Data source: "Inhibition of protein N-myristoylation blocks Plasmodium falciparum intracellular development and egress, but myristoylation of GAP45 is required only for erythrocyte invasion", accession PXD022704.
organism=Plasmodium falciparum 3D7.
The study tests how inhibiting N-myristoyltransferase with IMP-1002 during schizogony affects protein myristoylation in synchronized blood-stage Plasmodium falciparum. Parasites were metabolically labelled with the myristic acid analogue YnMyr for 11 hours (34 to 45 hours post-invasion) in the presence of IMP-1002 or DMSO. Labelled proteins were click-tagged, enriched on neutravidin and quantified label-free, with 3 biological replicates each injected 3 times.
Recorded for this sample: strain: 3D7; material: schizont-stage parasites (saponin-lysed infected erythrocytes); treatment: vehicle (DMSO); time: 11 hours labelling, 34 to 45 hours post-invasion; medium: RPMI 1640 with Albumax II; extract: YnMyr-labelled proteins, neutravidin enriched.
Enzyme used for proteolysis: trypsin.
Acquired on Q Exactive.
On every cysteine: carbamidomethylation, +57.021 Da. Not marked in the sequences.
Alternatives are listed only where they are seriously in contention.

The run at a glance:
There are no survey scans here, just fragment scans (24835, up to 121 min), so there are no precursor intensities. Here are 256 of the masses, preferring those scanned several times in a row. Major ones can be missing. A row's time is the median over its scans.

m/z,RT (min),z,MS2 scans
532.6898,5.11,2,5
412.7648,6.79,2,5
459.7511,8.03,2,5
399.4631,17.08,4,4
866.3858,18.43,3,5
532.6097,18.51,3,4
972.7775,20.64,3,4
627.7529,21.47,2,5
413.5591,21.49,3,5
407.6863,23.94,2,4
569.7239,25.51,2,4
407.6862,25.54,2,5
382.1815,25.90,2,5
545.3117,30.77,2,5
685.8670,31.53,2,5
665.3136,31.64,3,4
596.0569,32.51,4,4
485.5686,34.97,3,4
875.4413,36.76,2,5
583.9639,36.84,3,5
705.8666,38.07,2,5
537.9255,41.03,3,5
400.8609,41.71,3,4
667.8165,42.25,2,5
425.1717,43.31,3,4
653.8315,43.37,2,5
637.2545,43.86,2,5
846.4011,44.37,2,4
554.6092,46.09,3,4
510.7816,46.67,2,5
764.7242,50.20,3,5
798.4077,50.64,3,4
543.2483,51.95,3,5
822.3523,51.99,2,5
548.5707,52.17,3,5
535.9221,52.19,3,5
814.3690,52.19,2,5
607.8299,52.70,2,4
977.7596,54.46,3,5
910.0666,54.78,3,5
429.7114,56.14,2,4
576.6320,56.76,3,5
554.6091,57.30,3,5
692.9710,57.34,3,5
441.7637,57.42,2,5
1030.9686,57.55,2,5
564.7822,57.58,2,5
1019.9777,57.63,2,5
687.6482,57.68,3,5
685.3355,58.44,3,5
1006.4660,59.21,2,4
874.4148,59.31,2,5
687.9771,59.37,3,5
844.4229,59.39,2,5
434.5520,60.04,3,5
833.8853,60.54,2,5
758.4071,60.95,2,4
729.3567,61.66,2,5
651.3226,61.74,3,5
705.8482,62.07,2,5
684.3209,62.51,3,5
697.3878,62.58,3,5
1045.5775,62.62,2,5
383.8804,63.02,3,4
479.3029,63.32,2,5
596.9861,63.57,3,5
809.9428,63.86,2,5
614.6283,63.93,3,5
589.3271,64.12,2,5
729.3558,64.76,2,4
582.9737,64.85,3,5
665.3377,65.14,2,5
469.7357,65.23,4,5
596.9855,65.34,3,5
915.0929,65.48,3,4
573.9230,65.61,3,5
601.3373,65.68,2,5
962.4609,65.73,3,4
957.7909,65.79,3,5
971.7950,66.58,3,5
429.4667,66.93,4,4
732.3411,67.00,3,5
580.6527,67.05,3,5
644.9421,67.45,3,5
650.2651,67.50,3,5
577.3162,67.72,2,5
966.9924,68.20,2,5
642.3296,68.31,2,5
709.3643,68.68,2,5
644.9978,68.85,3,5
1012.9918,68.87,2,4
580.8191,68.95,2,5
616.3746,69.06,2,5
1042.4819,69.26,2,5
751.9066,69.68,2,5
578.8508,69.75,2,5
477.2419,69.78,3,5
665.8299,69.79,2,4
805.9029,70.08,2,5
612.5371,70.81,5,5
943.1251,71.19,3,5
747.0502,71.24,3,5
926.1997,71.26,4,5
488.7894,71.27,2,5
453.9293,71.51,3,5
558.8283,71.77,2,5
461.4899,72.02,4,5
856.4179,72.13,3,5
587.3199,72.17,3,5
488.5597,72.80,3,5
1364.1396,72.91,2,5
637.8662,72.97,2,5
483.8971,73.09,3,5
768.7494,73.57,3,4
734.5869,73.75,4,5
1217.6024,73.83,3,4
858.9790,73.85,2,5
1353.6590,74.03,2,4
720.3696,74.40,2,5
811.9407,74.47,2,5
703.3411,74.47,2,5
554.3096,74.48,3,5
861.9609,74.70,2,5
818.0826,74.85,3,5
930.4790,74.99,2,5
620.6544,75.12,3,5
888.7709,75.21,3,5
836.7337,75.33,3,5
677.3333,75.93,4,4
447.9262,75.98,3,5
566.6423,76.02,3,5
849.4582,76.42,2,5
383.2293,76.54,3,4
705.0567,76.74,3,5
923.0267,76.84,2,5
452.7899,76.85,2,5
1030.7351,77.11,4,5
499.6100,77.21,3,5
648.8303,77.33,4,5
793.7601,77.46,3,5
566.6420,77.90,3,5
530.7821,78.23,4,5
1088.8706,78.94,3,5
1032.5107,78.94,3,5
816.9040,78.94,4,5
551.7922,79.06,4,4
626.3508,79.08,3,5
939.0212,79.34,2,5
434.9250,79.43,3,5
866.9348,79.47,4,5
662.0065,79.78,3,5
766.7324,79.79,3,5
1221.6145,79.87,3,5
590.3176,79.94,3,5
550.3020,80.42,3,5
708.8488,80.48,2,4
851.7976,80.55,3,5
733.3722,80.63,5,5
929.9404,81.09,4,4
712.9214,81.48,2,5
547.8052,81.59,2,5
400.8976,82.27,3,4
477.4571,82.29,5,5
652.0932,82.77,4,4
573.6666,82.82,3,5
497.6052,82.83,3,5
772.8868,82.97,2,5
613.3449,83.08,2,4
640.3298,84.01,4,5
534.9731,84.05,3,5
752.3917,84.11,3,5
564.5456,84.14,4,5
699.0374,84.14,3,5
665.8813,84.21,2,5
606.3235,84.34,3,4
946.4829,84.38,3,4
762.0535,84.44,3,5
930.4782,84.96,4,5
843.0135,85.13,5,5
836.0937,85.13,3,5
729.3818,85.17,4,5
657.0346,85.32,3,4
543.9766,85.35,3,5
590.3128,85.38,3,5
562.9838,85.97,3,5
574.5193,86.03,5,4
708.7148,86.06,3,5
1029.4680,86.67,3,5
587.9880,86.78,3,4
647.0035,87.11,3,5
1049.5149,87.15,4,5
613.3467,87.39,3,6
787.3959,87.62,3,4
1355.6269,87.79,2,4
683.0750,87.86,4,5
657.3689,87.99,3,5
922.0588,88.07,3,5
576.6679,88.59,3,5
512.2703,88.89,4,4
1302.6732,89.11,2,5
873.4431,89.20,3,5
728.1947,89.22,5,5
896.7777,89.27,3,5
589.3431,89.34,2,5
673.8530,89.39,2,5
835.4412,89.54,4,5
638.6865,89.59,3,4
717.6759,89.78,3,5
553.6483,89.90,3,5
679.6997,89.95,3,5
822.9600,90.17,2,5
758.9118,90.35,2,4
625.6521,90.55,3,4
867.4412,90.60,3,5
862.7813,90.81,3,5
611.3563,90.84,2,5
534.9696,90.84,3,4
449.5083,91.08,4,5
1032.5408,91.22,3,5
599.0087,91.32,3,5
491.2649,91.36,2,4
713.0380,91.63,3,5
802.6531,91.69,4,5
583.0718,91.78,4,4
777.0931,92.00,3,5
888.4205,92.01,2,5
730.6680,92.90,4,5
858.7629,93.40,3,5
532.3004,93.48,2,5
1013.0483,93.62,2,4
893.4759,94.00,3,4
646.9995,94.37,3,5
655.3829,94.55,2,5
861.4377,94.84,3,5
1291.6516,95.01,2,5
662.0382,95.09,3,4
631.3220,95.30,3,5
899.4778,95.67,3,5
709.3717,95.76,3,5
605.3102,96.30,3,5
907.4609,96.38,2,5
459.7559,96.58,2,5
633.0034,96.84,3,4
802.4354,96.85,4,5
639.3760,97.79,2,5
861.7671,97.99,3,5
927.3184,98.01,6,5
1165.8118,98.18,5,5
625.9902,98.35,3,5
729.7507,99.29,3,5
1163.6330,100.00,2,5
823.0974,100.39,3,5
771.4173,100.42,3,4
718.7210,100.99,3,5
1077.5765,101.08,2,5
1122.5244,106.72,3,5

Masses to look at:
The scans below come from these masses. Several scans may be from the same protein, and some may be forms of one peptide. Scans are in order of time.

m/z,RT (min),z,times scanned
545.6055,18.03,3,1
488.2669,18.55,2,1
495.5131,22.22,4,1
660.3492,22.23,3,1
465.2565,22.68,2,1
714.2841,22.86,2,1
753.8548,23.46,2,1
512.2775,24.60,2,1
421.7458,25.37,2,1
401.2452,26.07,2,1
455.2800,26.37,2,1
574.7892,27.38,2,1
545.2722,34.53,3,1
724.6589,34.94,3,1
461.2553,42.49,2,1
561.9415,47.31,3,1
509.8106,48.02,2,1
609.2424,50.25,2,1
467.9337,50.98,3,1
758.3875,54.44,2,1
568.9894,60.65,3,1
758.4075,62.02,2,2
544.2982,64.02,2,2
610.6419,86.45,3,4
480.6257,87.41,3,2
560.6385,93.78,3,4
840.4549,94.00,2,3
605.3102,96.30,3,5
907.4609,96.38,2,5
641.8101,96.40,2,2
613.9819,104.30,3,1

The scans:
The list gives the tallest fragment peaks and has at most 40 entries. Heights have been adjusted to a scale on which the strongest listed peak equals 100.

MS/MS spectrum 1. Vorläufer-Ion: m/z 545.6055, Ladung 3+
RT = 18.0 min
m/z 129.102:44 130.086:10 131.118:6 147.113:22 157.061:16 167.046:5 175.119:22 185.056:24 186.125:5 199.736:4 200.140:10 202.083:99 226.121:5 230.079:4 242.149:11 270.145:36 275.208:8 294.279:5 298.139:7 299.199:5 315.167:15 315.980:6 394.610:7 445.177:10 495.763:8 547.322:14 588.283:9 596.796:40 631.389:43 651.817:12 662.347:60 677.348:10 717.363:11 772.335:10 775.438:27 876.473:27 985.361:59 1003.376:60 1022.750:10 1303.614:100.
Top hit: SNIQSDNTLDNSAKK
ID confidence: 0.99
Fragment matches: y12-NH3+ at 1303.614 | b2+ at 202.083 | y6+ at 662.347 | y1-H2O+ at 129.102 | y11++ at 596.796 | y8+ at 876.473 | y7+ at 775.438 | b2-NH3+ at 185.056 | y1+ at 147.113 | b3+ at 315.167 | y5+ at 547.322 | y12-H2O++ at 651.817 | y13++ at 717.363 | internal-IQ at 242.149 | y1-NH3+ at 130.086 | internal-AK at 200.140 | y11-NH3++ at 588.283 | y2+ at 275.208 | y9++ at 495.763 | b3-NH3+ at 298.139 | internal-DN at 230.079

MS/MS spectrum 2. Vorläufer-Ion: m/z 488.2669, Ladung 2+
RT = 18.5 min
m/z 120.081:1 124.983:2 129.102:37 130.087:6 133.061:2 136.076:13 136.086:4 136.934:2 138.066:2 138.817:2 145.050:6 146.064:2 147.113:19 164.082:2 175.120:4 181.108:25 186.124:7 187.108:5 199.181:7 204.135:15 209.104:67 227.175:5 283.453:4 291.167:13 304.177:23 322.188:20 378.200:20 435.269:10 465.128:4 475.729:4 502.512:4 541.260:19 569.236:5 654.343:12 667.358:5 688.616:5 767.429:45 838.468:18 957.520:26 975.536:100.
Top hit: HALIYSSGK
ID confidence: 0.99
Fragment matches: b2+ at 209.104 | y7+ at 767.429 | y1-H2O+ at 129.102 | a2+ at 181.108 | b3-H2O+ at 304.177 | b3+ at 322.188 | y4+ at 378.200 | y5+ at 541.260 | y1+ at 147.113 | y8+ at 838.468 | y2+ at 204.135 | y3+ at 291.167 | Y immonium at 136.076 | y6+ at 654.343 | b4+ at 435.269 | y2-H2O+ at 186.124 | internal-LI-CO at 199.181 | y1-NH3+ at 130.087 | y2-NH3+ at 187.108 | internal-LI at 227.175 | b6-H2O+ at 667.358

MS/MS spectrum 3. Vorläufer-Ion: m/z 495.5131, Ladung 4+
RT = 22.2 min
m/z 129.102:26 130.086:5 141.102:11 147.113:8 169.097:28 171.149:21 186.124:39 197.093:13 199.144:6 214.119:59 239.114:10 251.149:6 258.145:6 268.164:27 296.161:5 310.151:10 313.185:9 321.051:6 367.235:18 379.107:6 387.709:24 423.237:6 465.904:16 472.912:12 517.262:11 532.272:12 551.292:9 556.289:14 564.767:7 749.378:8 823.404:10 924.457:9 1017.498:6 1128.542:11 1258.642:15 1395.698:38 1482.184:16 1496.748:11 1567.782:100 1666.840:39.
Top hit: VNVVATHLQAGDNKEQQK
ID confidence: 0.99
Fragment matches: y14+ at 1567.782 | b2+ at 214.119 | a2+ at 186.124 | y15+ at 1666.840 | y12+ at 1395.698 | y1-H2O+ at 129.102 | y6++ at 387.709 | internal-VV-CO at 171.149 | y12+++ at 465.904 | y11+ at 1258.642 | y15+++ at 556.289 | b2-NH3+ at 197.093 | y4+ at 532.272 | y13+ at 1496.748 | internal-ATH at 310.151 | internal-TH at 239.114 | b3+ at 313.185 | y1+ at 147.113 | y10-NH3++ at 564.767 | internal-HL at 251.149 | y9+ at 1017.498 | y2-NH3+ at 258.145 | internal-VV at 199.144 | internal-ATHL at 423.237 | y1-NH3+ at 130.086 | b3-NH3+ at 296.161

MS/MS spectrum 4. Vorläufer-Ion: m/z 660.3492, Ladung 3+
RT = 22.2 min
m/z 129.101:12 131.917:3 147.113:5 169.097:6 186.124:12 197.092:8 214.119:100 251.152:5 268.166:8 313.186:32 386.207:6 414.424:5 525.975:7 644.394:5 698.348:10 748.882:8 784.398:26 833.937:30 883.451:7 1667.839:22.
Same neutral mass as scan 3, at another charge and at about the same time. The peaks in common include that scan's b2+, b3+ and y1+.
Top hit: VNVVATHLQAGDNKEQQK
ID confidence: 0.90
Fragment matches: b2+ at 214.119 | b3+ at 313.186 | y15++ at 833.937 | y14++ at 784.398 | y1-H2O+ at 129.101 | a2+ at 186.124 | y12++ at 698.348 | y13++ at 748.882 | b2-NH3+ at 197.092 | y16++ at 883.451 | y3-NH3+ at 386.207 | y1+ at 147.113 | internal-HL at 251.152

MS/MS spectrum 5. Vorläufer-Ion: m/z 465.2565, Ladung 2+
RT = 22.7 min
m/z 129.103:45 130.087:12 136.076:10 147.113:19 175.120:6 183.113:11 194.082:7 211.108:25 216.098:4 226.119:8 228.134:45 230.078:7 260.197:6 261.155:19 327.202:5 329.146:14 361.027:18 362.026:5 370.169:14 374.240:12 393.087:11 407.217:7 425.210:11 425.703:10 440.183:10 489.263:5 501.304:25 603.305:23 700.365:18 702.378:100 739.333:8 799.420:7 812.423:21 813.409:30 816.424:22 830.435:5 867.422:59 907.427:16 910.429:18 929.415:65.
Top hit: VQVNDLNK
ID confidence: 0.99
Fragment matches: y6+ at 702.378 | b2+ at 228.134 | y1-H2O+ at 129.103 | y7-NH3+ at 813.409 | b2-NH3+ at 211.108 | y5+ at 603.305 | y7-H2O+ at 812.423 | y1+ at 147.113 | y2+ at 261.155 | internal-VND at 329.146 | y1-NH3+ at 130.087 | y3+ at 374.240 | internal-ND at 230.078 | y4+ at 489.263 | b3+ at 327.202 | y7+ at 830.435

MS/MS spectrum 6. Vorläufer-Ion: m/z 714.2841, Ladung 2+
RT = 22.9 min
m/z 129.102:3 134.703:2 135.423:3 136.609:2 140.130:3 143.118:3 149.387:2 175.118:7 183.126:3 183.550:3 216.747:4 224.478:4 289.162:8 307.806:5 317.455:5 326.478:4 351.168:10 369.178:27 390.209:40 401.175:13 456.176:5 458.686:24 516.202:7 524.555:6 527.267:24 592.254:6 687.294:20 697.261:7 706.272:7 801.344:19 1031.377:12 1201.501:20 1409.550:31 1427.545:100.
Top hit: [Gln->pyro-Glu]-QDGLDDNCHTNR
ID confidence: 0.99
Fragment matches: y3+ at 390.209 | y4+ at 527.267 | y7++ at 458.686 | y10+ at 1201.501 | y5+ at 687.294 | y6+ at 801.344 | y6++ at 401.175 | y2+ at 289.162 | y8++ at 516.202 | y1+ at 175.118 | y10-H2O++ at 592.254

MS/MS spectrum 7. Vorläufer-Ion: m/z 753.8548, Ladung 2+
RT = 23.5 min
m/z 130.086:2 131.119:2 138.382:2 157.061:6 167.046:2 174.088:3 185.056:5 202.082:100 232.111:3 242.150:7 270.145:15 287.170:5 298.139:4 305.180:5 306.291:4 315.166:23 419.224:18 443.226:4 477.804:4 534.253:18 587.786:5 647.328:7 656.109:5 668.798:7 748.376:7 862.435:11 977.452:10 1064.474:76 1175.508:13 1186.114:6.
Relative to scan 1, this peptide measures about 128.10 Da lighter. The peaks in common include that scan's b2+ and b3+. Shifted by that mass: that scan's y5+ to 419.224 (y4+ here), y6+ to 534.253 (y5+ here), y7+ to 647.328 (y6+ here), y8+ to 748.376 (y7+ here).
Top hit: SNIQSDNTLDNSAK
ID confidence: 0.99
Fragment matches: b2+ at 202.082 | y10+ at 1064.474 | b3+ at 315.166 | y5+ at 534.253 | y4+ at 419.224 | y11-NH3+ at 1175.508 | y8+ at 862.435 | y9+ at 977.452 | y7+ at 748.376 | internal-IQ at 242.150 | y6+ at 647.328 | b2-NH3+ at 185.056 | a3+ at 287.170 | y3+ at 305.180 | b4+ at 443.226 | b3-NH3+ at 298.139 | a2+ at 174.088 | y1-NH3+ at 130.086

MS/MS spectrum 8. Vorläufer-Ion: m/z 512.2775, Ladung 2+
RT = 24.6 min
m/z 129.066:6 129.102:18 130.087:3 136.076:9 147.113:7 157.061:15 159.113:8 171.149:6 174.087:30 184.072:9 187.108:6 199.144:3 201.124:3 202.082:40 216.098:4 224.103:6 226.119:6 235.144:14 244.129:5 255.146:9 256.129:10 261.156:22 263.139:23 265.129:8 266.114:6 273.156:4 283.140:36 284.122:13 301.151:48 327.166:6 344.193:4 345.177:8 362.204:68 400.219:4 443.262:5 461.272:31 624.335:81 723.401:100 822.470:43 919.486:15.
Top hit: NSVVYVTNK
ID confidence: 0.99
Fragment matches: y6+ at 723.401 | y5+ at 624.335 | y3+ at 362.204 | b3+ at 301.151 | y7+ at 822.470 | b2+ at 202.082 | b3-H2O+ at 283.140 | y4+ at 461.272 | a2+ at 174.087 | internal-VY at 263.139 | y2+ at 261.156 | y1-H2O+ at 129.102 | internal-VY-CO at 235.144 | b3-NH3+ at 284.122 | Y immonium at 136.076 | b2-H2O+ at 184.072 | internal-SV-CO at 159.113 | y3-NH3+ at 345.177 | y1+ at 147.113 | internal-VV-CO at 171.149 | internal-SV at 187.108 | y2-NH3+ at 244.129 | y4-H2O+ at 443.262 | a3+ at 273.156 | b4+ at 400.219 | y3-H2O+ at 344.193 | internal-TN at 216.098 | y1-NH3+ at 130.087 | internal-VT at 201.124 | internal-VV at 199.144

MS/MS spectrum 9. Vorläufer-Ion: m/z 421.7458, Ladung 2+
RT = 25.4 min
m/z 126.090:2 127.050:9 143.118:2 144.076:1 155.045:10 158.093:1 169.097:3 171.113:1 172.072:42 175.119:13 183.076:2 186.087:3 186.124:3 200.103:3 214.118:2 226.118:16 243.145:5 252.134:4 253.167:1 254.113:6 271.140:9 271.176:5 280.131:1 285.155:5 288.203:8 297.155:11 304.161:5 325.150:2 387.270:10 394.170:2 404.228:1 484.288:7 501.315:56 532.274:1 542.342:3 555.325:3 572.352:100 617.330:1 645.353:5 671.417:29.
Top hit: GNVANVIR
ID confidence: 0.99
Fragment matches: y5+ at 572.352 | y4+ at 501.315 | b2+ at 172.072 | y6+ at 671.417 | y1+ at 175.119 | y3+ at 387.270 | b2-NH3+ at 155.045 | b3+ at 271.140 | y2+ at 288.203 | y4-NH3+ at 484.288 | b3-NH3+ at 254.113 | internal-NVA at 285.155 | y2-NH3+ at 271.176 | a3+ at 243.145 | y5-NH3+ at 555.325 | internal-NV-CO at 186.124 | internal-AN at 186.087 | b4-NH3+ at 325.150 | internal-NV at 214.118 | internal-VA-CO at 143.118 | a2+ at 144.076 | y1-NH3+ at 158.093 | internal-VA at 171.113

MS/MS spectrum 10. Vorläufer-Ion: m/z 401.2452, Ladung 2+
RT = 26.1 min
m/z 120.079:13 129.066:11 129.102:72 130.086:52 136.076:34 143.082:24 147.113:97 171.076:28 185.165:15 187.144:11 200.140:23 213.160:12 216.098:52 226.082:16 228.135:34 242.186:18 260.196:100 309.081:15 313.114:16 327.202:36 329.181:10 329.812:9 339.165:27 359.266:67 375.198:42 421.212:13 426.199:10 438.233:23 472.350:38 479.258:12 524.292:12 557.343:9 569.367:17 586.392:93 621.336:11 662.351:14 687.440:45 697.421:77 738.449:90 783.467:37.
Top hit: NTNIVLK
ID confidence: 0.99
Fragment matches: y2+ at 260.196 | y1+ at 147.113 | y5+ at 586.392 | y1-H2O+ at 129.102 | y3+ at 359.266 | y1-NH3+ at 130.086 | b2+ at 216.098 | y6+ at 687.440 | y4+ at 472.350 | internal-NIV at 327.202 | internal-NI at 228.135 | internal-NI-CO at 200.140 | y2-H2O+ at 242.186 | y5-NH3+ at 569.367 | b3-NH3+ at 313.114 | internal-IV-CO at 185.165 | internal-IV at 213.160 | internal-TNI at 329.181 | b4-NH3+ at 426.199

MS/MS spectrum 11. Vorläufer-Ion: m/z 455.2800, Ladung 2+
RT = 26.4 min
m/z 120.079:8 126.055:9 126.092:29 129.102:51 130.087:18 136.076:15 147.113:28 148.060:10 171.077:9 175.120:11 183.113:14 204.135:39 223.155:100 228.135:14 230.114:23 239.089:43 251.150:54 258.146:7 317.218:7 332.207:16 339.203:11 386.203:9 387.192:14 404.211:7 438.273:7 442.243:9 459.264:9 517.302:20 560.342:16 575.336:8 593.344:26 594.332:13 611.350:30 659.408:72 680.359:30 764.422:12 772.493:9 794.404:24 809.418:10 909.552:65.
Top hit: HIVGVSIGK
ID confidence: 0.99
Fragment matches: a2+ at 223.155 | y7+ at 659.408 | precursor+ at 909.552 | b2+ at 251.150 | y1-H2O+ at 129.102 | y2+ at 204.135 | y1+ at 147.113 | b6+ at 593.344 | y1-NH3+ at 130.087 | y6+ at 560.342 | b3-H2O+ at 332.207 | y8+ at 772.493 | b6-H2O+ at 575.336 | internal-SIG at 258.146 | y3+ at 317.218

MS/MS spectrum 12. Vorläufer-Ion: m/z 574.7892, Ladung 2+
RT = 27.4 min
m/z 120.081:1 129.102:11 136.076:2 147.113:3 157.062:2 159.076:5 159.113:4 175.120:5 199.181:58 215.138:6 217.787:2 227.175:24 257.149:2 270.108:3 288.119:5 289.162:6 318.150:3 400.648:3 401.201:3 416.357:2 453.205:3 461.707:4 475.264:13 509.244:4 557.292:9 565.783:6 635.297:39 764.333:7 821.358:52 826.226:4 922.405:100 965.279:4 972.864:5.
Top hit: LLTGECSVNR
ID confidence: 0.99
Fragment matches: y8+ at 922.405 | a2+ at 199.181 | y7+ at 821.358 | y5+ at 635.297 | b2+ at 227.175 | y4+ at 475.264 | y6+ at 764.333 | internal-LT at 215.138 | precursor-H2O++ at 565.783 | y2+ at 289.162 | y1+ at 175.120 | internal-TGE at 288.119 | internal-TG at 159.076 | y8++ at 461.707 | y9-H2O++ at 509.244 | y5++ at 318.150 | internal-LTGE at 401.201 | internal-TGE-H2O at 270.108

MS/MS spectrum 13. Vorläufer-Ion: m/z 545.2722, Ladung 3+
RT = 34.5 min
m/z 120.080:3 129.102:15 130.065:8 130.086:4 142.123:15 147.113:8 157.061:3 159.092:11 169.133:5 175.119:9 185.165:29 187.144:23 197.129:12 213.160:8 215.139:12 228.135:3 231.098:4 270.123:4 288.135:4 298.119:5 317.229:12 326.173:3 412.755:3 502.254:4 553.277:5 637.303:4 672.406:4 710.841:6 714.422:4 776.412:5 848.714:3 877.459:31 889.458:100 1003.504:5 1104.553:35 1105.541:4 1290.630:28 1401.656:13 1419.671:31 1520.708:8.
Top hit: unidentified

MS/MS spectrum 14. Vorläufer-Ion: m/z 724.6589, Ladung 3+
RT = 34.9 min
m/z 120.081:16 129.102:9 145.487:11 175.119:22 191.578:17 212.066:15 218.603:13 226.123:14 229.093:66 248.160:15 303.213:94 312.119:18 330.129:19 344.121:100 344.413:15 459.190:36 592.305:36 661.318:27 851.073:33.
Top hit: NNDICSFNAQTDTVSSDKR
ID confidence: 0.90
Fragment matches: b3+ at 344.121 | y2+ at 303.213 | b2+ at 229.093 | y5+ at 592.305 | y12++ at 661.318 | y1+ at 175.119 | F immonium at 120.081 | b2-NH3+ at 212.066

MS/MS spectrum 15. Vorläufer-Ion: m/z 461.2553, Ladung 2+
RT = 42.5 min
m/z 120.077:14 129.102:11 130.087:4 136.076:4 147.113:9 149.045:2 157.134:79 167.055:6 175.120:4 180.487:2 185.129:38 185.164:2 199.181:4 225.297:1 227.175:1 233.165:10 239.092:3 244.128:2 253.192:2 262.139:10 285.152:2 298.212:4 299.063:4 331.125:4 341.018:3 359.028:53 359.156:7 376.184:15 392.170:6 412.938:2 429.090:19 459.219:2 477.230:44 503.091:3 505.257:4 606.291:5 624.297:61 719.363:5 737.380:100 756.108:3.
Top hit: ALLFTNDK
ID confidence: 0.99
Fragment matches: y6+ at 737.380 | a2+ at 157.134 | y5+ at 624.297 | y4+ at 477.230 | b2+ at 185.129 | y3+ at 376.184 | y1-H2O+ at 129.102 | y2+ at 262.139 | y1+ at 147.113 | y3-NH3+ at 359.156 | y5-H2O+ at 606.291 | y1-NH3+ at 130.087 | b3+ at 298.212 | internal-TND at 331.125 | internal-LL-CO at 199.181 | y4-H2O+ at 459.219 | y2-H2O+ at 244.128 | internal-LL at 227.175

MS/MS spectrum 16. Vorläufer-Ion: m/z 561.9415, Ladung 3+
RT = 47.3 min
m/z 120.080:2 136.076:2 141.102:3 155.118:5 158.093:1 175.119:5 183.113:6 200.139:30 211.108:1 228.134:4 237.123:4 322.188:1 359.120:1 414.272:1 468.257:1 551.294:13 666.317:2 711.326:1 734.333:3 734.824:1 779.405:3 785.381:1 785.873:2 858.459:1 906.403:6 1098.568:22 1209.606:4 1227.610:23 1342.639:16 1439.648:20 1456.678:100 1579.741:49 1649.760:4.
Top hit: NINDEYRLDQTFR
ID confidence: 0.99
Fragment matches: y11+ at 1456.678 | a2+ at 200.139 | y9+ at 1227.610 | y8+ at 1098.568 | y11-NH3+ at 1439.648 | y10+ at 1342.639 | y4+ at 551.294 | y1+ at 175.119 | b2+ at 228.134 | y9-H2O+ at 1209.606 | y6+ at 779.405 | Y immonium at 136.076 | F immonium at 120.080 | y5+ at 666.317 | y12++ at 785.381 | y2+ at 322.188 | y1-NH3+ at 158.093 | internal-NDE at 359.120 | y7++ at 468.257 | b2-NH3+ at 211.108

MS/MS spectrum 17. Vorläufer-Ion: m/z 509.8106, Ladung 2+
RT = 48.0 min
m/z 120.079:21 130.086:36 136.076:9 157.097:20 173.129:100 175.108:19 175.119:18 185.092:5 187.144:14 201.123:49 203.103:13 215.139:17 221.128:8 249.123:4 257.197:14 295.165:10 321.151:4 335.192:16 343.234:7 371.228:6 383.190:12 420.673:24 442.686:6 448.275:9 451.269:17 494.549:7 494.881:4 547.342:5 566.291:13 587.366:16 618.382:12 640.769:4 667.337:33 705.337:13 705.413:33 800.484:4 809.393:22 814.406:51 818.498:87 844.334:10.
Top hit: TVLSAVISTK
ID confidence: 0.99
Fragment matches: a2+ at 173.129 | y8+ at 818.498 | b2+ at 201.123 | y1-NH3+ at 130.086 | y7+ at 705.413 | y3+ at 335.192 | y6+ at 618.382 | y4+ at 448.275 | internal-VLSA at 371.228 | y5+ at 547.342 | y8-H2O+ at 800.484
Likely co-fragmented peptide: TTFTDLYR, 2+, precursor 508.76. Ions: y1+ at 175.119 | b2+ at 203.103 | y3+ at 451.269 | y4+ at 566.291 | y5+ at 667.337 | y6+ at 814.406

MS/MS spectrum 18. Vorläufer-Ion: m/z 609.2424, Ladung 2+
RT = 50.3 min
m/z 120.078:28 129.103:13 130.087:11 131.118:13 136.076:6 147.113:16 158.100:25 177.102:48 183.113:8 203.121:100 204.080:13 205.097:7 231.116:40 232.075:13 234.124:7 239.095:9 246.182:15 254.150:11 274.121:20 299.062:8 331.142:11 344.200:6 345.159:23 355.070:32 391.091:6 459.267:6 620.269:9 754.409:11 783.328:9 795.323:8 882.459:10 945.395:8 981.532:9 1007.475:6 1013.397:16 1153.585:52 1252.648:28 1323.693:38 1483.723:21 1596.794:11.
Top hit: GFDDFCDDVK
ID confidence: 0.90
Fragment matches: a2+ at 177.102 | F immonium at 120.078 | y1+ at 147.113 | y8+ at 1013.397 | y2+ at 246.182 | y1-H2O+ at 129.103 | y1-NH3+ at 130.087 | y6+ at 783.328 | b2+ at 205.097 | internal-CDD at 391.091
Likely co-fragmented peptide: MVLCAVGDVQHEEIVK, 3+, precursor 609.64. Ions: b2+ at 231.116 | b3+ at 344.200 | y6+ at 754.409 | y8+ at 981.532 | y10+ at 1153.585 | y11+ at 1252.648 | y12+ at 1323.693 | y13+ at 1483.723

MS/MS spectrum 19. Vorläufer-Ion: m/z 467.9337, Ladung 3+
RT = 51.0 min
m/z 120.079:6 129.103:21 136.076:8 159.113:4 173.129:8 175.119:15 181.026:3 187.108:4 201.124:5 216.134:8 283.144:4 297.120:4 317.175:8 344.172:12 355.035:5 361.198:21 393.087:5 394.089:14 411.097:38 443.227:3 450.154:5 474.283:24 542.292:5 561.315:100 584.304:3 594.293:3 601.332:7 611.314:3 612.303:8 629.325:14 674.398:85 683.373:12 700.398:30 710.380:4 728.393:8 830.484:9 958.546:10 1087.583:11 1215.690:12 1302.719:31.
Top hit: VSKEQGVLSLWR
ID confidence: 0.99
Fragment matches: y4+ at 561.315 | y5+ at 674.398 | y11+ at 1302.719 | a7+ at 700.398 | y3+ at 474.283 | y2+ at 361.198 | y1+ at 175.119 | b6+ at 629.325 | y2-NH3+ at 344.172 | y10+ at 1215.690 | y9+ at 1087.583 | y8+ at 958.546 | y7+ at 830.484 | internal-LS-CO at 173.129 | b7+ at 728.393 | internal-SK at 216.134 | b6-NH3+ at 612.303 | a6+ at 601.332 | internal-LS at 201.124 | a2+ at 159.113 | b7-H2O+ at 710.380 | b2+ at 187.108 | b6-H2O+ at 611.314 | internal-KEQG at 443.227

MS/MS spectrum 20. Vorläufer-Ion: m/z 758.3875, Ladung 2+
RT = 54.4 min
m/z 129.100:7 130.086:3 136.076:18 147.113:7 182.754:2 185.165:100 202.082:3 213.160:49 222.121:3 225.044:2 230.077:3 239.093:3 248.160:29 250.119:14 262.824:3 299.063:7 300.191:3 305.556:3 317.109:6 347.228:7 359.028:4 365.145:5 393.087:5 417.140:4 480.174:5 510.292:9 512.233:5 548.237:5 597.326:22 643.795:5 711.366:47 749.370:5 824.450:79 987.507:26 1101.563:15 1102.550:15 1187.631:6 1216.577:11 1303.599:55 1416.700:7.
Top hit: VLSDNYLNSYVTK
ID confidence: 0.99
Fragment matches: a2+ at 185.165 | y7+ at 824.450 | b2+ at 213.160 | y6+ at 711.366 | y2+ at 248.160 | y8+ at 987.507 | y5+ at 597.326 | Y immonium at 136.076 | y9+ at 1101.563 | y10+ at 1216.577 | y4+ at 510.292 | y12+ at 1416.700 | y3+ at 347.228 | y1+ at 147.113 | internal-SDN at 317.109 | y11-NH3++ at 643.795 | internal-SDNY at 480.174 | internal-NSY at 365.145 | b5-NH3+ at 512.233 | internal-NS at 202.082 | y1-NH3+ at 130.086 | internal-DN at 230.077 | b3+ at 300.191

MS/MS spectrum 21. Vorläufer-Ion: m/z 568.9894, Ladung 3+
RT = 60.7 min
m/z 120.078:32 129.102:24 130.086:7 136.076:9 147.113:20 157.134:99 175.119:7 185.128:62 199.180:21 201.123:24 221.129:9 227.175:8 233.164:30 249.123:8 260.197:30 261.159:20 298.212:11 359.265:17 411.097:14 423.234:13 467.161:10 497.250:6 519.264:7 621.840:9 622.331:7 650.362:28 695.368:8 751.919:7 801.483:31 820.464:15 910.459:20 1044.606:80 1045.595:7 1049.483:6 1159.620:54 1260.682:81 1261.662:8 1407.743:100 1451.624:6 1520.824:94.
Compared with scan 15, this peptide measures about 783.45 Da heavier. Shared peaks include scan 15's b2+, b3+ and y1+. Moved by the same mass: that scan's y4+ to 1260.682 (y11+ here), y5+ to 1407.743 (y12+ here), y6+ to 1520.824 (y13+ here).
Top hit: ALLFTN[Deamidated]DKNTNIVLK
ID confidence: 0.95
Fragment matches: y12+ at 1407.743 | a2+ at 157.134 | y13+ at 1520.824 | y11+ at 1260.682 | y9+ at 1044.606 | b2+ at 185.128 | y7+ at 801.483 | internal-LF-CO at 233.164 | y2+ at 260.197 | y1-H2O+ at 129.102 | internal-LL-CO at 199.180 | internal-LF at 261.159 | y1+ at 147.113 | y3+ at 359.265 | b3+ at 298.212 | internal-FT-CO at 221.129 | y11-H2O++ at 621.840 | internal-FT at 249.123 | y12-H2O++ at 695.368 | internal-LL at 227.175 | y1-NH3+ at 130.086 | y11-NH3++ at 622.331 | y13-H2O++ at 751.919

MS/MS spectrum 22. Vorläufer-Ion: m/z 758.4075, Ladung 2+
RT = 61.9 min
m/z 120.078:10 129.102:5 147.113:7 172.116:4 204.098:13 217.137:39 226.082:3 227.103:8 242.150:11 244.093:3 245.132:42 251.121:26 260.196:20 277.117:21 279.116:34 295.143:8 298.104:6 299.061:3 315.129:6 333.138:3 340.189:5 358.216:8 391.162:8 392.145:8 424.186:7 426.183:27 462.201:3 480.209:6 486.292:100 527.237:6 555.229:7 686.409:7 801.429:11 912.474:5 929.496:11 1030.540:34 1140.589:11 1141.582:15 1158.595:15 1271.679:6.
Top hit: MLIQTQDSIPEIK
ID confidence: 0.99
Fragment matches: y4+ at 486.292 | b2+ at 245.132 | a2+ at 217.137 | y2+ at 260.196 | y10-NH3+ at 1141.582 | y10+ at 1158.595 | internal-IQ at 242.150 | y8+ at 929.496 | y10-H2O+ at 1140.589 | y7+ at 801.429 | internal-PE at 227.103 | b3+ at 358.216 | y1+ at 147.113 | y6+ at 686.409 | y11+ at 1271.679 | internal-IPE at 340.189 | y1-H2O+ at 129.102 | y8-NH3+ at 912.474 | internal-QD at 244.093

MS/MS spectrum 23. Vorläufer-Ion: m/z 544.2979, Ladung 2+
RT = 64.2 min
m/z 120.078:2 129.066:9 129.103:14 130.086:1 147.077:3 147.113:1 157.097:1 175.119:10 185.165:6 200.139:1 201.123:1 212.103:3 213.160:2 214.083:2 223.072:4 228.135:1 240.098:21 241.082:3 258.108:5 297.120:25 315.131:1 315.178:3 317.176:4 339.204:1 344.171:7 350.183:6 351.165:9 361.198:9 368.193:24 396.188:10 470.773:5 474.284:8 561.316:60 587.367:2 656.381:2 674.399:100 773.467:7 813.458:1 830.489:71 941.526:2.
Against scan 19, this peptide measures about 314.20 Da lighter. Shared peaks include that scan's y1+, y2+, y3+, y4+, y5+ and y7+. Moved by the same mass: scan 19's b6+ to 315.131 (b3+ here).
Top hit: EQGVLSLWR
ID confidence: 0.99
Fragment matches: y5+ at 674.399 | y7+ at 830.489 | y4+ at 561.316 | b3-H2O+ at 297.120 | b2-H2O+ at 240.098 | internal-GV-CO at 129.103 | b4-H2O+ at 396.188 | y1+ at 175.119 | y2+ at 361.198 | y3+ at 474.284 | y6+ at 773.467 | y2-NH3+ at 344.171 | internal-VL-CO at 185.165 | b2+ at 258.108 | y8-H2O++ at 470.773 | b2-NH3+ at 241.082 | y8-NH3+ at 941.526 | y5-H2O+ at 656.381 | internal-VL at 213.160 | y7-NH3+ at 813.458 | b3+ at 315.131 | internal-GV at 157.097 | internal-LS at 201.123

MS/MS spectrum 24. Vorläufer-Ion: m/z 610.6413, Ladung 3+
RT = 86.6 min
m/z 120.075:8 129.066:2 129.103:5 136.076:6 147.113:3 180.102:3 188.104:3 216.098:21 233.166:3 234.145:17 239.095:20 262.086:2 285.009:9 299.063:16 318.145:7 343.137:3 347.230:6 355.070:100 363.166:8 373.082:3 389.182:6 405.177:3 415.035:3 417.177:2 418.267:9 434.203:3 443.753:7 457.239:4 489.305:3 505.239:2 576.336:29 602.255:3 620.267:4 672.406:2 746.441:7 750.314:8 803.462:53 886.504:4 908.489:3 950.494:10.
Top hit: TNFAADFLM[Oxidation]GGISAAISK
ID confidence: 0.99
Fragment matches: y9+ at 803.462 | y6+ at 576.336 | b2+ at 216.098 | y2+ at 234.145 | y10+ at 950.494 | y4+ at 418.267 | b7-NH3+ at 750.314 | b3+ at 363.166 | y8+ at 746.441 | y3+ at 347.230 | y1-H2O+ at 129.103 | y10-CH4SO+ at 886.504 | b6+ at 620.267 | internal-FAAD at 405.177 | y5+ at 489.305 | y1+ at 147.113 | b6-H2O+ at 602.255 | a2+ at 188.104 | b4+ at 434.203 | b5+ at 505.239 | internal-M[Oxidation]GG at 262.086 | b4-NH3+ at 417.177

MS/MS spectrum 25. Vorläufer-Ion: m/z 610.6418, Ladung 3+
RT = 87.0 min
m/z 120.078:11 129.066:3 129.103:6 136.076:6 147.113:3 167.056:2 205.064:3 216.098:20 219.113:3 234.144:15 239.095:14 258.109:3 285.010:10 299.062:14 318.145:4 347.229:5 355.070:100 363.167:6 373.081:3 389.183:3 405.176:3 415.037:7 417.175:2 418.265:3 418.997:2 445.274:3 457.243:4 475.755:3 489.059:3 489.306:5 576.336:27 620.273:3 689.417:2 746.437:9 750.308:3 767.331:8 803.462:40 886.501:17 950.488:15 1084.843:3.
Same precursor as scan 24 and at about the same time. The peaks in common include that scan's y2+, y3+, y4+, y5+, y6+, y8+, y9+ and y10+.
Top hit: TNFAADFLM[Oxidation]GGISAAISK
ID confidence: 0.99
Fragment matches: y9+ at 803.462 | y6+ at 576.336 | b2+ at 216.098 | y10-CH4SO+ at 886.501 | y2+ at 234.144 | y10+ at 950.488 | F immonium at 120.078 | y8+ at 746.437 | b7+ at 767.331 | b3+ at 363.167 | y1-H2O+ at 129.103 | y5+ at 489.306 | y3+ at 347.229 | internal-M[Oxidation]G at 205.064 | y4+ at 418.265 | internal-FAAD at 405.176 | b6+ at 620.273 | internal-FA at 219.113 | y10++ at 475.755 | internal-AAD at 258.109 | b7-NH3+ at 750.308 | y1+ at 147.113 | y7+ at 689.417 | b4-NH3+ at 417.175

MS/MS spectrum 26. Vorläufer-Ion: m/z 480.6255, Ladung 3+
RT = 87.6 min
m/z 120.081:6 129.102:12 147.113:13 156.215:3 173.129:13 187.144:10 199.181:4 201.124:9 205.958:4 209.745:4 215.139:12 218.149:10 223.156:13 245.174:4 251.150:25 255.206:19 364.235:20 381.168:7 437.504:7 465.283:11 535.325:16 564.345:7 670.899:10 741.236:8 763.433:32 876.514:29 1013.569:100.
Top hit: VTLIHIIDFGLAK
ID confidence: 0.99
Fragment matches: y9+ at 1013.569 | y7+ at 763.433 | y8+ at 876.514 | internal-IH at 251.150 | internal-LIH at 364.235 | y5+ at 535.325 | internal-IH-CO at 223.156 | a2+ at 173.129 | y1+ at 147.113 | internal-TL at 215.139 | y1-H2O+ at 129.102 | internal-TLIH at 465.283 | internal-TL-CO at 187.144 | y12++ at 670.899 | y2+ at 218.149 | b2+ at 201.124 | b5+ at 564.345 | F immonium at 120.081

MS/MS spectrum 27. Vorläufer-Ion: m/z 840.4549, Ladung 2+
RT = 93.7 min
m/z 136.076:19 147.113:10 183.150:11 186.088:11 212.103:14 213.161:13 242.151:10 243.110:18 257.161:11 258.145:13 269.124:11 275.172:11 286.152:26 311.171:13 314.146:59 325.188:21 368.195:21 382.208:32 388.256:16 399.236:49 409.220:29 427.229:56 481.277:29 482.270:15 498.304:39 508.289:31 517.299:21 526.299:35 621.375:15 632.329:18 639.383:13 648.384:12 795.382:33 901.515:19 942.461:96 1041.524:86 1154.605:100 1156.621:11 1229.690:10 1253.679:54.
Top hit: GAGGALVLVFYDELQK
ID confidence: 0.99
Fragment matches: y9+ at 1154.605 | y7+ at 942.461 | y8+ at 1041.524 | b5+ at 314.146 | b6+ at 427.229 | y10+ at 1253.679 | a6+ at 399.236 | a7+ at 498.304 | b7+ at 526.299 | y6+ at 795.382 | b7-H2O+ at 508.289 | b6-H2O+ at 409.220 | a5+ at 286.152 | y4+ at 517.299 | Y immonium at 136.076 | b4+ at 243.110 | y5+ at 632.329 | y3+ at 388.256 | b8-H2O+ at 621.375 | internal-LV at 213.161 | y2-NH3+ at 258.145 | b8+ at 639.383 | y2+ at 275.172 | y2-H2O+ at 257.161 | b3+ at 186.088 | y1+ at 147.113 | internal-LQ at 242.151

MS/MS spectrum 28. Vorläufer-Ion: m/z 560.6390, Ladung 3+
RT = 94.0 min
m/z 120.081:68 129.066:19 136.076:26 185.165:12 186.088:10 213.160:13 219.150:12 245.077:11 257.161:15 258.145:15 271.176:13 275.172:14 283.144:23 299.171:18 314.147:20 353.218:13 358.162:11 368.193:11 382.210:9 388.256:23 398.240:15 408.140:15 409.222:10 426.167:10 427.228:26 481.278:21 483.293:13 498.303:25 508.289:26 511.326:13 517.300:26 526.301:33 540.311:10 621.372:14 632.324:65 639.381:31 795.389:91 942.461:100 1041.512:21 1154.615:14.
Same neutral mass as scan 27, at another charge and at about the same time. The peaks in common include scan 27's y2+, y3+, y4+, y5+, y6+, y7+, y8+ and y9+.
Top hit: GAGGALVLVFYDELQK
ID confidence: 0.99
Fragment matches: y7+ at 942.461 | y6+ at 795.389 | F immonium at 120.081 | y5+ at 632.324 | b7+ at 526.301 | b8+ at 639.381 | y4+ at 517.300 | b6+ at 427.228 | Y immonium at 136.076 | b7-H2O+ at 508.289 | a7+ at 498.303 | y3+ at 388.256 | y8+ at 1041.512 | b5+ at 314.147 | b2+ at 129.066 | internal-GGAL at 299.171 | y2-NH3+ at 258.145 | internal-YDE at 408.140 | y2-H2O+ at 257.161 | b8-H2O+ at 621.372 | y2+ at 275.172 | y9+ at 1154.615 | internal-LV at 213.160 | internal-LV-CO at 185.165 | internal-DEL at 358.162 | internal-DE at 245.077 | b3+ at 186.088 | b6-H2O+ at 409.222 | internal-FYD at 426.167

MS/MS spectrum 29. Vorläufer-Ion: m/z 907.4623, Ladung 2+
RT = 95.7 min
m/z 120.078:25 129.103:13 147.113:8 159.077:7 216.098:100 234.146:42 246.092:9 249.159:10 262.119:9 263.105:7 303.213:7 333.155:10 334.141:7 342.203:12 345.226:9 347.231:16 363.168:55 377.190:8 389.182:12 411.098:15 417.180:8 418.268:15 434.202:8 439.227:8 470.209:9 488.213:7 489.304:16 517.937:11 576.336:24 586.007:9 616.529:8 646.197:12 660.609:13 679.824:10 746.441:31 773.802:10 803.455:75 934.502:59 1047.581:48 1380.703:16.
Against scan 24, this peptide measures about 15.99 Da lighter. Shared peaks include that scan's y1+, y2+, y3+, y4+, y5+, y6+, y8+ and y9+. Shifted by that mass: scan 24's y10+ to 934.502.
Top hit: TNFAADFLMGGISAAISK
ID confidence: 0.99
Fragment matches: b2+ at 216.098 | y9+ at 803.455 | y10+ at 934.502 | b3+ at 363.168 | y11+ at 1047.581 | y2+ at 234.146 | y8+ at 746.441 | y6+ at 576.336 | y14+ at 1380.703 | y3+ at 347.231 | y5+ at 489.304 | y4+ at 418.268 | y1-H2O+ at 129.103 | internal-NFA at 333.155 | internal-MGG at 246.092 | internal-NF at 262.119 | b4+ at 434.202 | y1+ at 147.113 | b4-NH3+ at 417.180 | b5-NH3+ at 488.213 | internal-SA at 159.077 | internal-ADF at 334.141 | internal-DF at 263.105

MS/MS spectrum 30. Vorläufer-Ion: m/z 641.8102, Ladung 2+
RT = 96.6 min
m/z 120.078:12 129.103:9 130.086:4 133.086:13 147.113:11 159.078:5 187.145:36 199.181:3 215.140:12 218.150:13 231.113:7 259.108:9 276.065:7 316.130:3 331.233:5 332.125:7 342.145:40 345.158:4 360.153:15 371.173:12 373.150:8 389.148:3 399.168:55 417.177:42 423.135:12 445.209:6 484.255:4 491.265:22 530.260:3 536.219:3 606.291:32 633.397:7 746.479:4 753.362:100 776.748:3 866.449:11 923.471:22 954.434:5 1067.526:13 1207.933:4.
Top hit: [Gln->pyro-Glu]-QFTGLFDCLAK
ID confidence: 0.99
Fragment matches: y6+ at 753.362 | b4-H2O+ at 399.168 | b4+ at 417.177 | b3-H2O+ at 342.145 | y5+ at 606.291 | y4+ at 491.265 | y8+ at 923.471 | b3+ at 360.153 | y2+ at 218.150 | internal-FDC at 423.135 | F immonium at 120.078 | y7+ at 866.449 | y1+ at 147.113 | y1-H2O+ at 129.103 | b2+ at 259.108 | a2+ at 231.113 | internal-DC at 276.065 | y3+ at 331.233 | internal-TG at 159.078 | internal-CLA at 345.158 | y1-NH3+ at 130.086 | b5+ at 530.260 | internal-DCL at 389.148 | internal-LFDC at 536.219

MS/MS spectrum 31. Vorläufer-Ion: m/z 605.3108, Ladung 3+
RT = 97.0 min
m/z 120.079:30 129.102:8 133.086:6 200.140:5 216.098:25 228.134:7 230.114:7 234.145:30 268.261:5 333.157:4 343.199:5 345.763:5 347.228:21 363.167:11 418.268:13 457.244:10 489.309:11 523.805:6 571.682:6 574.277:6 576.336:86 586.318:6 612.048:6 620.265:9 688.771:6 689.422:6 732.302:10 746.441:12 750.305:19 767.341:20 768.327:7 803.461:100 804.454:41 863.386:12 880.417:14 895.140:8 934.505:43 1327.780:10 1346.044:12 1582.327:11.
Same neutral mass as scan 29, in a different charge state. Shared peaks include that scan's y2+, y3+, y4+, y5+, y6+, y8+, y9+ and y10+.
Top hit: TNFAADFLMGGISAAISK
ID confidence: 0.99
Fragment matches: y9+ at 803.461 | y6+ at 576.336 | y10+ at 934.505 | F immonium at 120.079 | y2+ at 234.145 | b2+ at 216.098 | y3+ at 347.228 | b7+ at 767.341 | b7-NH3+ at 750.305 | b8+ at 880.417 | y4+ at 418.268 | y8+ at 746.441 | b8-NH3+ at 863.386 | b3+ at 363.167 | y5+ at 489.309 | b6+ at 620.265 | y1-H2O+ at 129.102 | internal-SAA at 230.114 | internal-GGI at 228.134 | y7+ at 689.422 | internal-ISAA at 343.199 | internal-NFA at 333.157

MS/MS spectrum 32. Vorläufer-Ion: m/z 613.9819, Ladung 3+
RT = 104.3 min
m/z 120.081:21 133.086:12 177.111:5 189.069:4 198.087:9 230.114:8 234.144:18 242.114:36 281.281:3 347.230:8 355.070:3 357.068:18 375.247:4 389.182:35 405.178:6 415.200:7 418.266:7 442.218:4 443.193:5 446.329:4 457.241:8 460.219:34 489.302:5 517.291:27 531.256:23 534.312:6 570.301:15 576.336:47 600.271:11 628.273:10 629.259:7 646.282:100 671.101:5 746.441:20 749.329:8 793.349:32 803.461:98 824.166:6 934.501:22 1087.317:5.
Compared with scan 31, this peptide measures about 26.01 Da heavier. The peaks in common include scan 31's y2+, y3+, y4+, y5+, y6+, y8+, y9+ and y10+. Shifted by that mass: that scan's b2+ to 242.114, b3+ to 389.182, b6+ to 646.282, b7+ to 793.349.
Top hit: [Delta:H(2)C(2)]-TNFAADFLMGGISAAISK
ID confidence: 0.90
Fragment matches: b6+ at 646.282 | y9+ at 803.461 | y6+ at 576.336 | b2+ at 242.114 | b3+ at 389.182 | b4+ at 460.219 | b7+ at 793.349 | b5+ at 531.256 | y10+ at 934.501 | F immonium at 120.081 | y8+ at 746.441 | y2+ at 234.144 | b6-H2O+ at 628.273 | internal-SAA at 230.114 | y3+ at 347.230 | b6-NH3+ at 629.259 | y4+ at 418.266 | internal-FAAD at 405.178 | y5+ at 489.302 | b4-NH3+ at 443.193 | internal-MG at 189.069

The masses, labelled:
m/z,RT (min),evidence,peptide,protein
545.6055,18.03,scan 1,SNIQSDNTLDNSAKK,Uncharacterized protein (Q8ILY4)
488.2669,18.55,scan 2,HALIYSSGK,Sphingomyelin phosphodiesterase (Q8I537)
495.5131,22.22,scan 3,VNVVATHLQAGDNKEQQK,Sphingomyelin phosphodiesterase (Q8I537)
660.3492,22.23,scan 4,VNVVATHLQAGDNKEQQK,Sphingomyelin phosphodiesterase (Q8I537)
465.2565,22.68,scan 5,VQVNDLNK,Uncharacterized protein (Q8IE43)
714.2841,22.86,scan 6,[Gln->pyro-Glu]-QDGLDDNCHTNR,Glideosome associated protein with multiple membrane spans 3 (Q8IM26)
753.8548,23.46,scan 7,SNIQSDNTLDNSAK,Uncharacterized protein (Q8ILY4)
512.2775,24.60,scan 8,NSVVYVTNK,Uncharacterized protein (Q8IE43)
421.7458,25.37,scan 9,GNVANVIR,ADP/ATP translocase (Q8IJ34)
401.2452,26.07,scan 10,NTNIVLK,ADP/ATP translocase (Q8IJ34)
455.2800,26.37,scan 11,HIVGVSIGK,PFF0160c
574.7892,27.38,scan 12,LLTGECSVNR,Erythrocyte binding antigen-181 (Q8I2B4)
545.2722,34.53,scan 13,unknown,-
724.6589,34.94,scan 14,NNDICSFNAQTDTVSSDKR,Erythrocyte binding antigen-181 (Q8I2B4)
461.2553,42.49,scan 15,ALLFTNDK,ADP/ATP translocase (Q8IJ34)
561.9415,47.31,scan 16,NINDEYRLDQTFR,Glideosome associated protein with multiple membrane spans 3 (Q8IM26)
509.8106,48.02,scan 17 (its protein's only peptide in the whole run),TVLSAVISTK,Coatomer subunit delta (Q8II16) (rests on one peptide)
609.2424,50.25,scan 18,GFDDFCDDVK,Erythrocyte binding antigen-181 (Q8I2B4)
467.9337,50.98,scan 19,VSKEQGVLSLWR,ADP/ATP translocase (Q8IJ34)
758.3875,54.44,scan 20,VLSDNYLNSYVTK,Sphingomyelin phosphodiesterase (Q8I537)
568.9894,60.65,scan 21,ALLFTN[Deamidated]DKNTNIVLK,ADP/ATP translocase (Q8IJ34)
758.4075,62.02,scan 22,MLIQTQDSIPEIK,ADP/ATP translocase (Q8IJ34)
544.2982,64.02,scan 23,EQGVLSLWR,ADP/ATP translocase (Q8IJ34)
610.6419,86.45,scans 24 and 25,TNFAADFLM[Oxidation]GGISAAISK,ADP/ATP translocase (Q8IJ34)
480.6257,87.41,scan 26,VTLIHIIDFGLAK,CK1
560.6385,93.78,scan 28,GAGGALVLVFYDELQK,ADP/ATP translocase (Q8IJ34)
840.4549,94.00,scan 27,GAGGALVLVFYDELQK,ADP/ATP translocase (Q8IJ34)
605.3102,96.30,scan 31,TNFAADFLMGGISAAISK,ADP/ATP translocase (Q8IJ34)
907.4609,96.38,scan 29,TNFAADFLMGGISAAISK,ADP/ATP translocase (Q8IJ34)
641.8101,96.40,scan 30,[Gln->pyro-Glu]-QFTGLFDCLAK,ADP/ATP translocase (Q8IJ34)
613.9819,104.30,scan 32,[Delta:H(2)C(2)]-TNFAADFLMGGISAAISK,ADP/ATP translocase (Q8IJ34)

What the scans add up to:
- Scans 1 and 7: 2 peptides of Uncharacterized protein (PF3D7_1411100.1, Q8ILY4). These scans cover residues 6-20 of its 373 residues.
- Scans 2, 3, 4 and 20: 3 peptides of Sphingomyelin phosphodiesterase (PF3D7_1238600, Q8I537). These scans cover residues 195-203, 225-242 and 290-302 of its 393 residues.
- Scans 5 and 8: 2 peptides of Uncharacterized protein (PF3D7_1328300, Q8IE43). These scans cover residues 7-14 and 257-265 of its 332 residues.
- Scans 6 and 16: 2 peptides of Glideosome associated protein with multiple membrane spans 3 (PF3D7_1406800, Q8IM26). These scans cover residues 7-18 and 65-77 of its 284 residues.
- Scans 9, 10, 15, 19, 21, 22, 23, 24, 25, 27, 28, 29, 30, 31 and 32: 10 peptides of ADP/ATP translocase (PF3D7_1037300, Q8IJ34). These scans cover residues 7-24, 35-47, 64-83, 154-164, 201-215 and 284-299 of its 301 residues.
- Scans 12, 14 and 18: 3 peptides of Erythrocyte binding antigen-181 (PF3D7_0102500, Q8I2B4). These scans cover residues 201-210, 306-315 and 413-431 of its 1567 residues.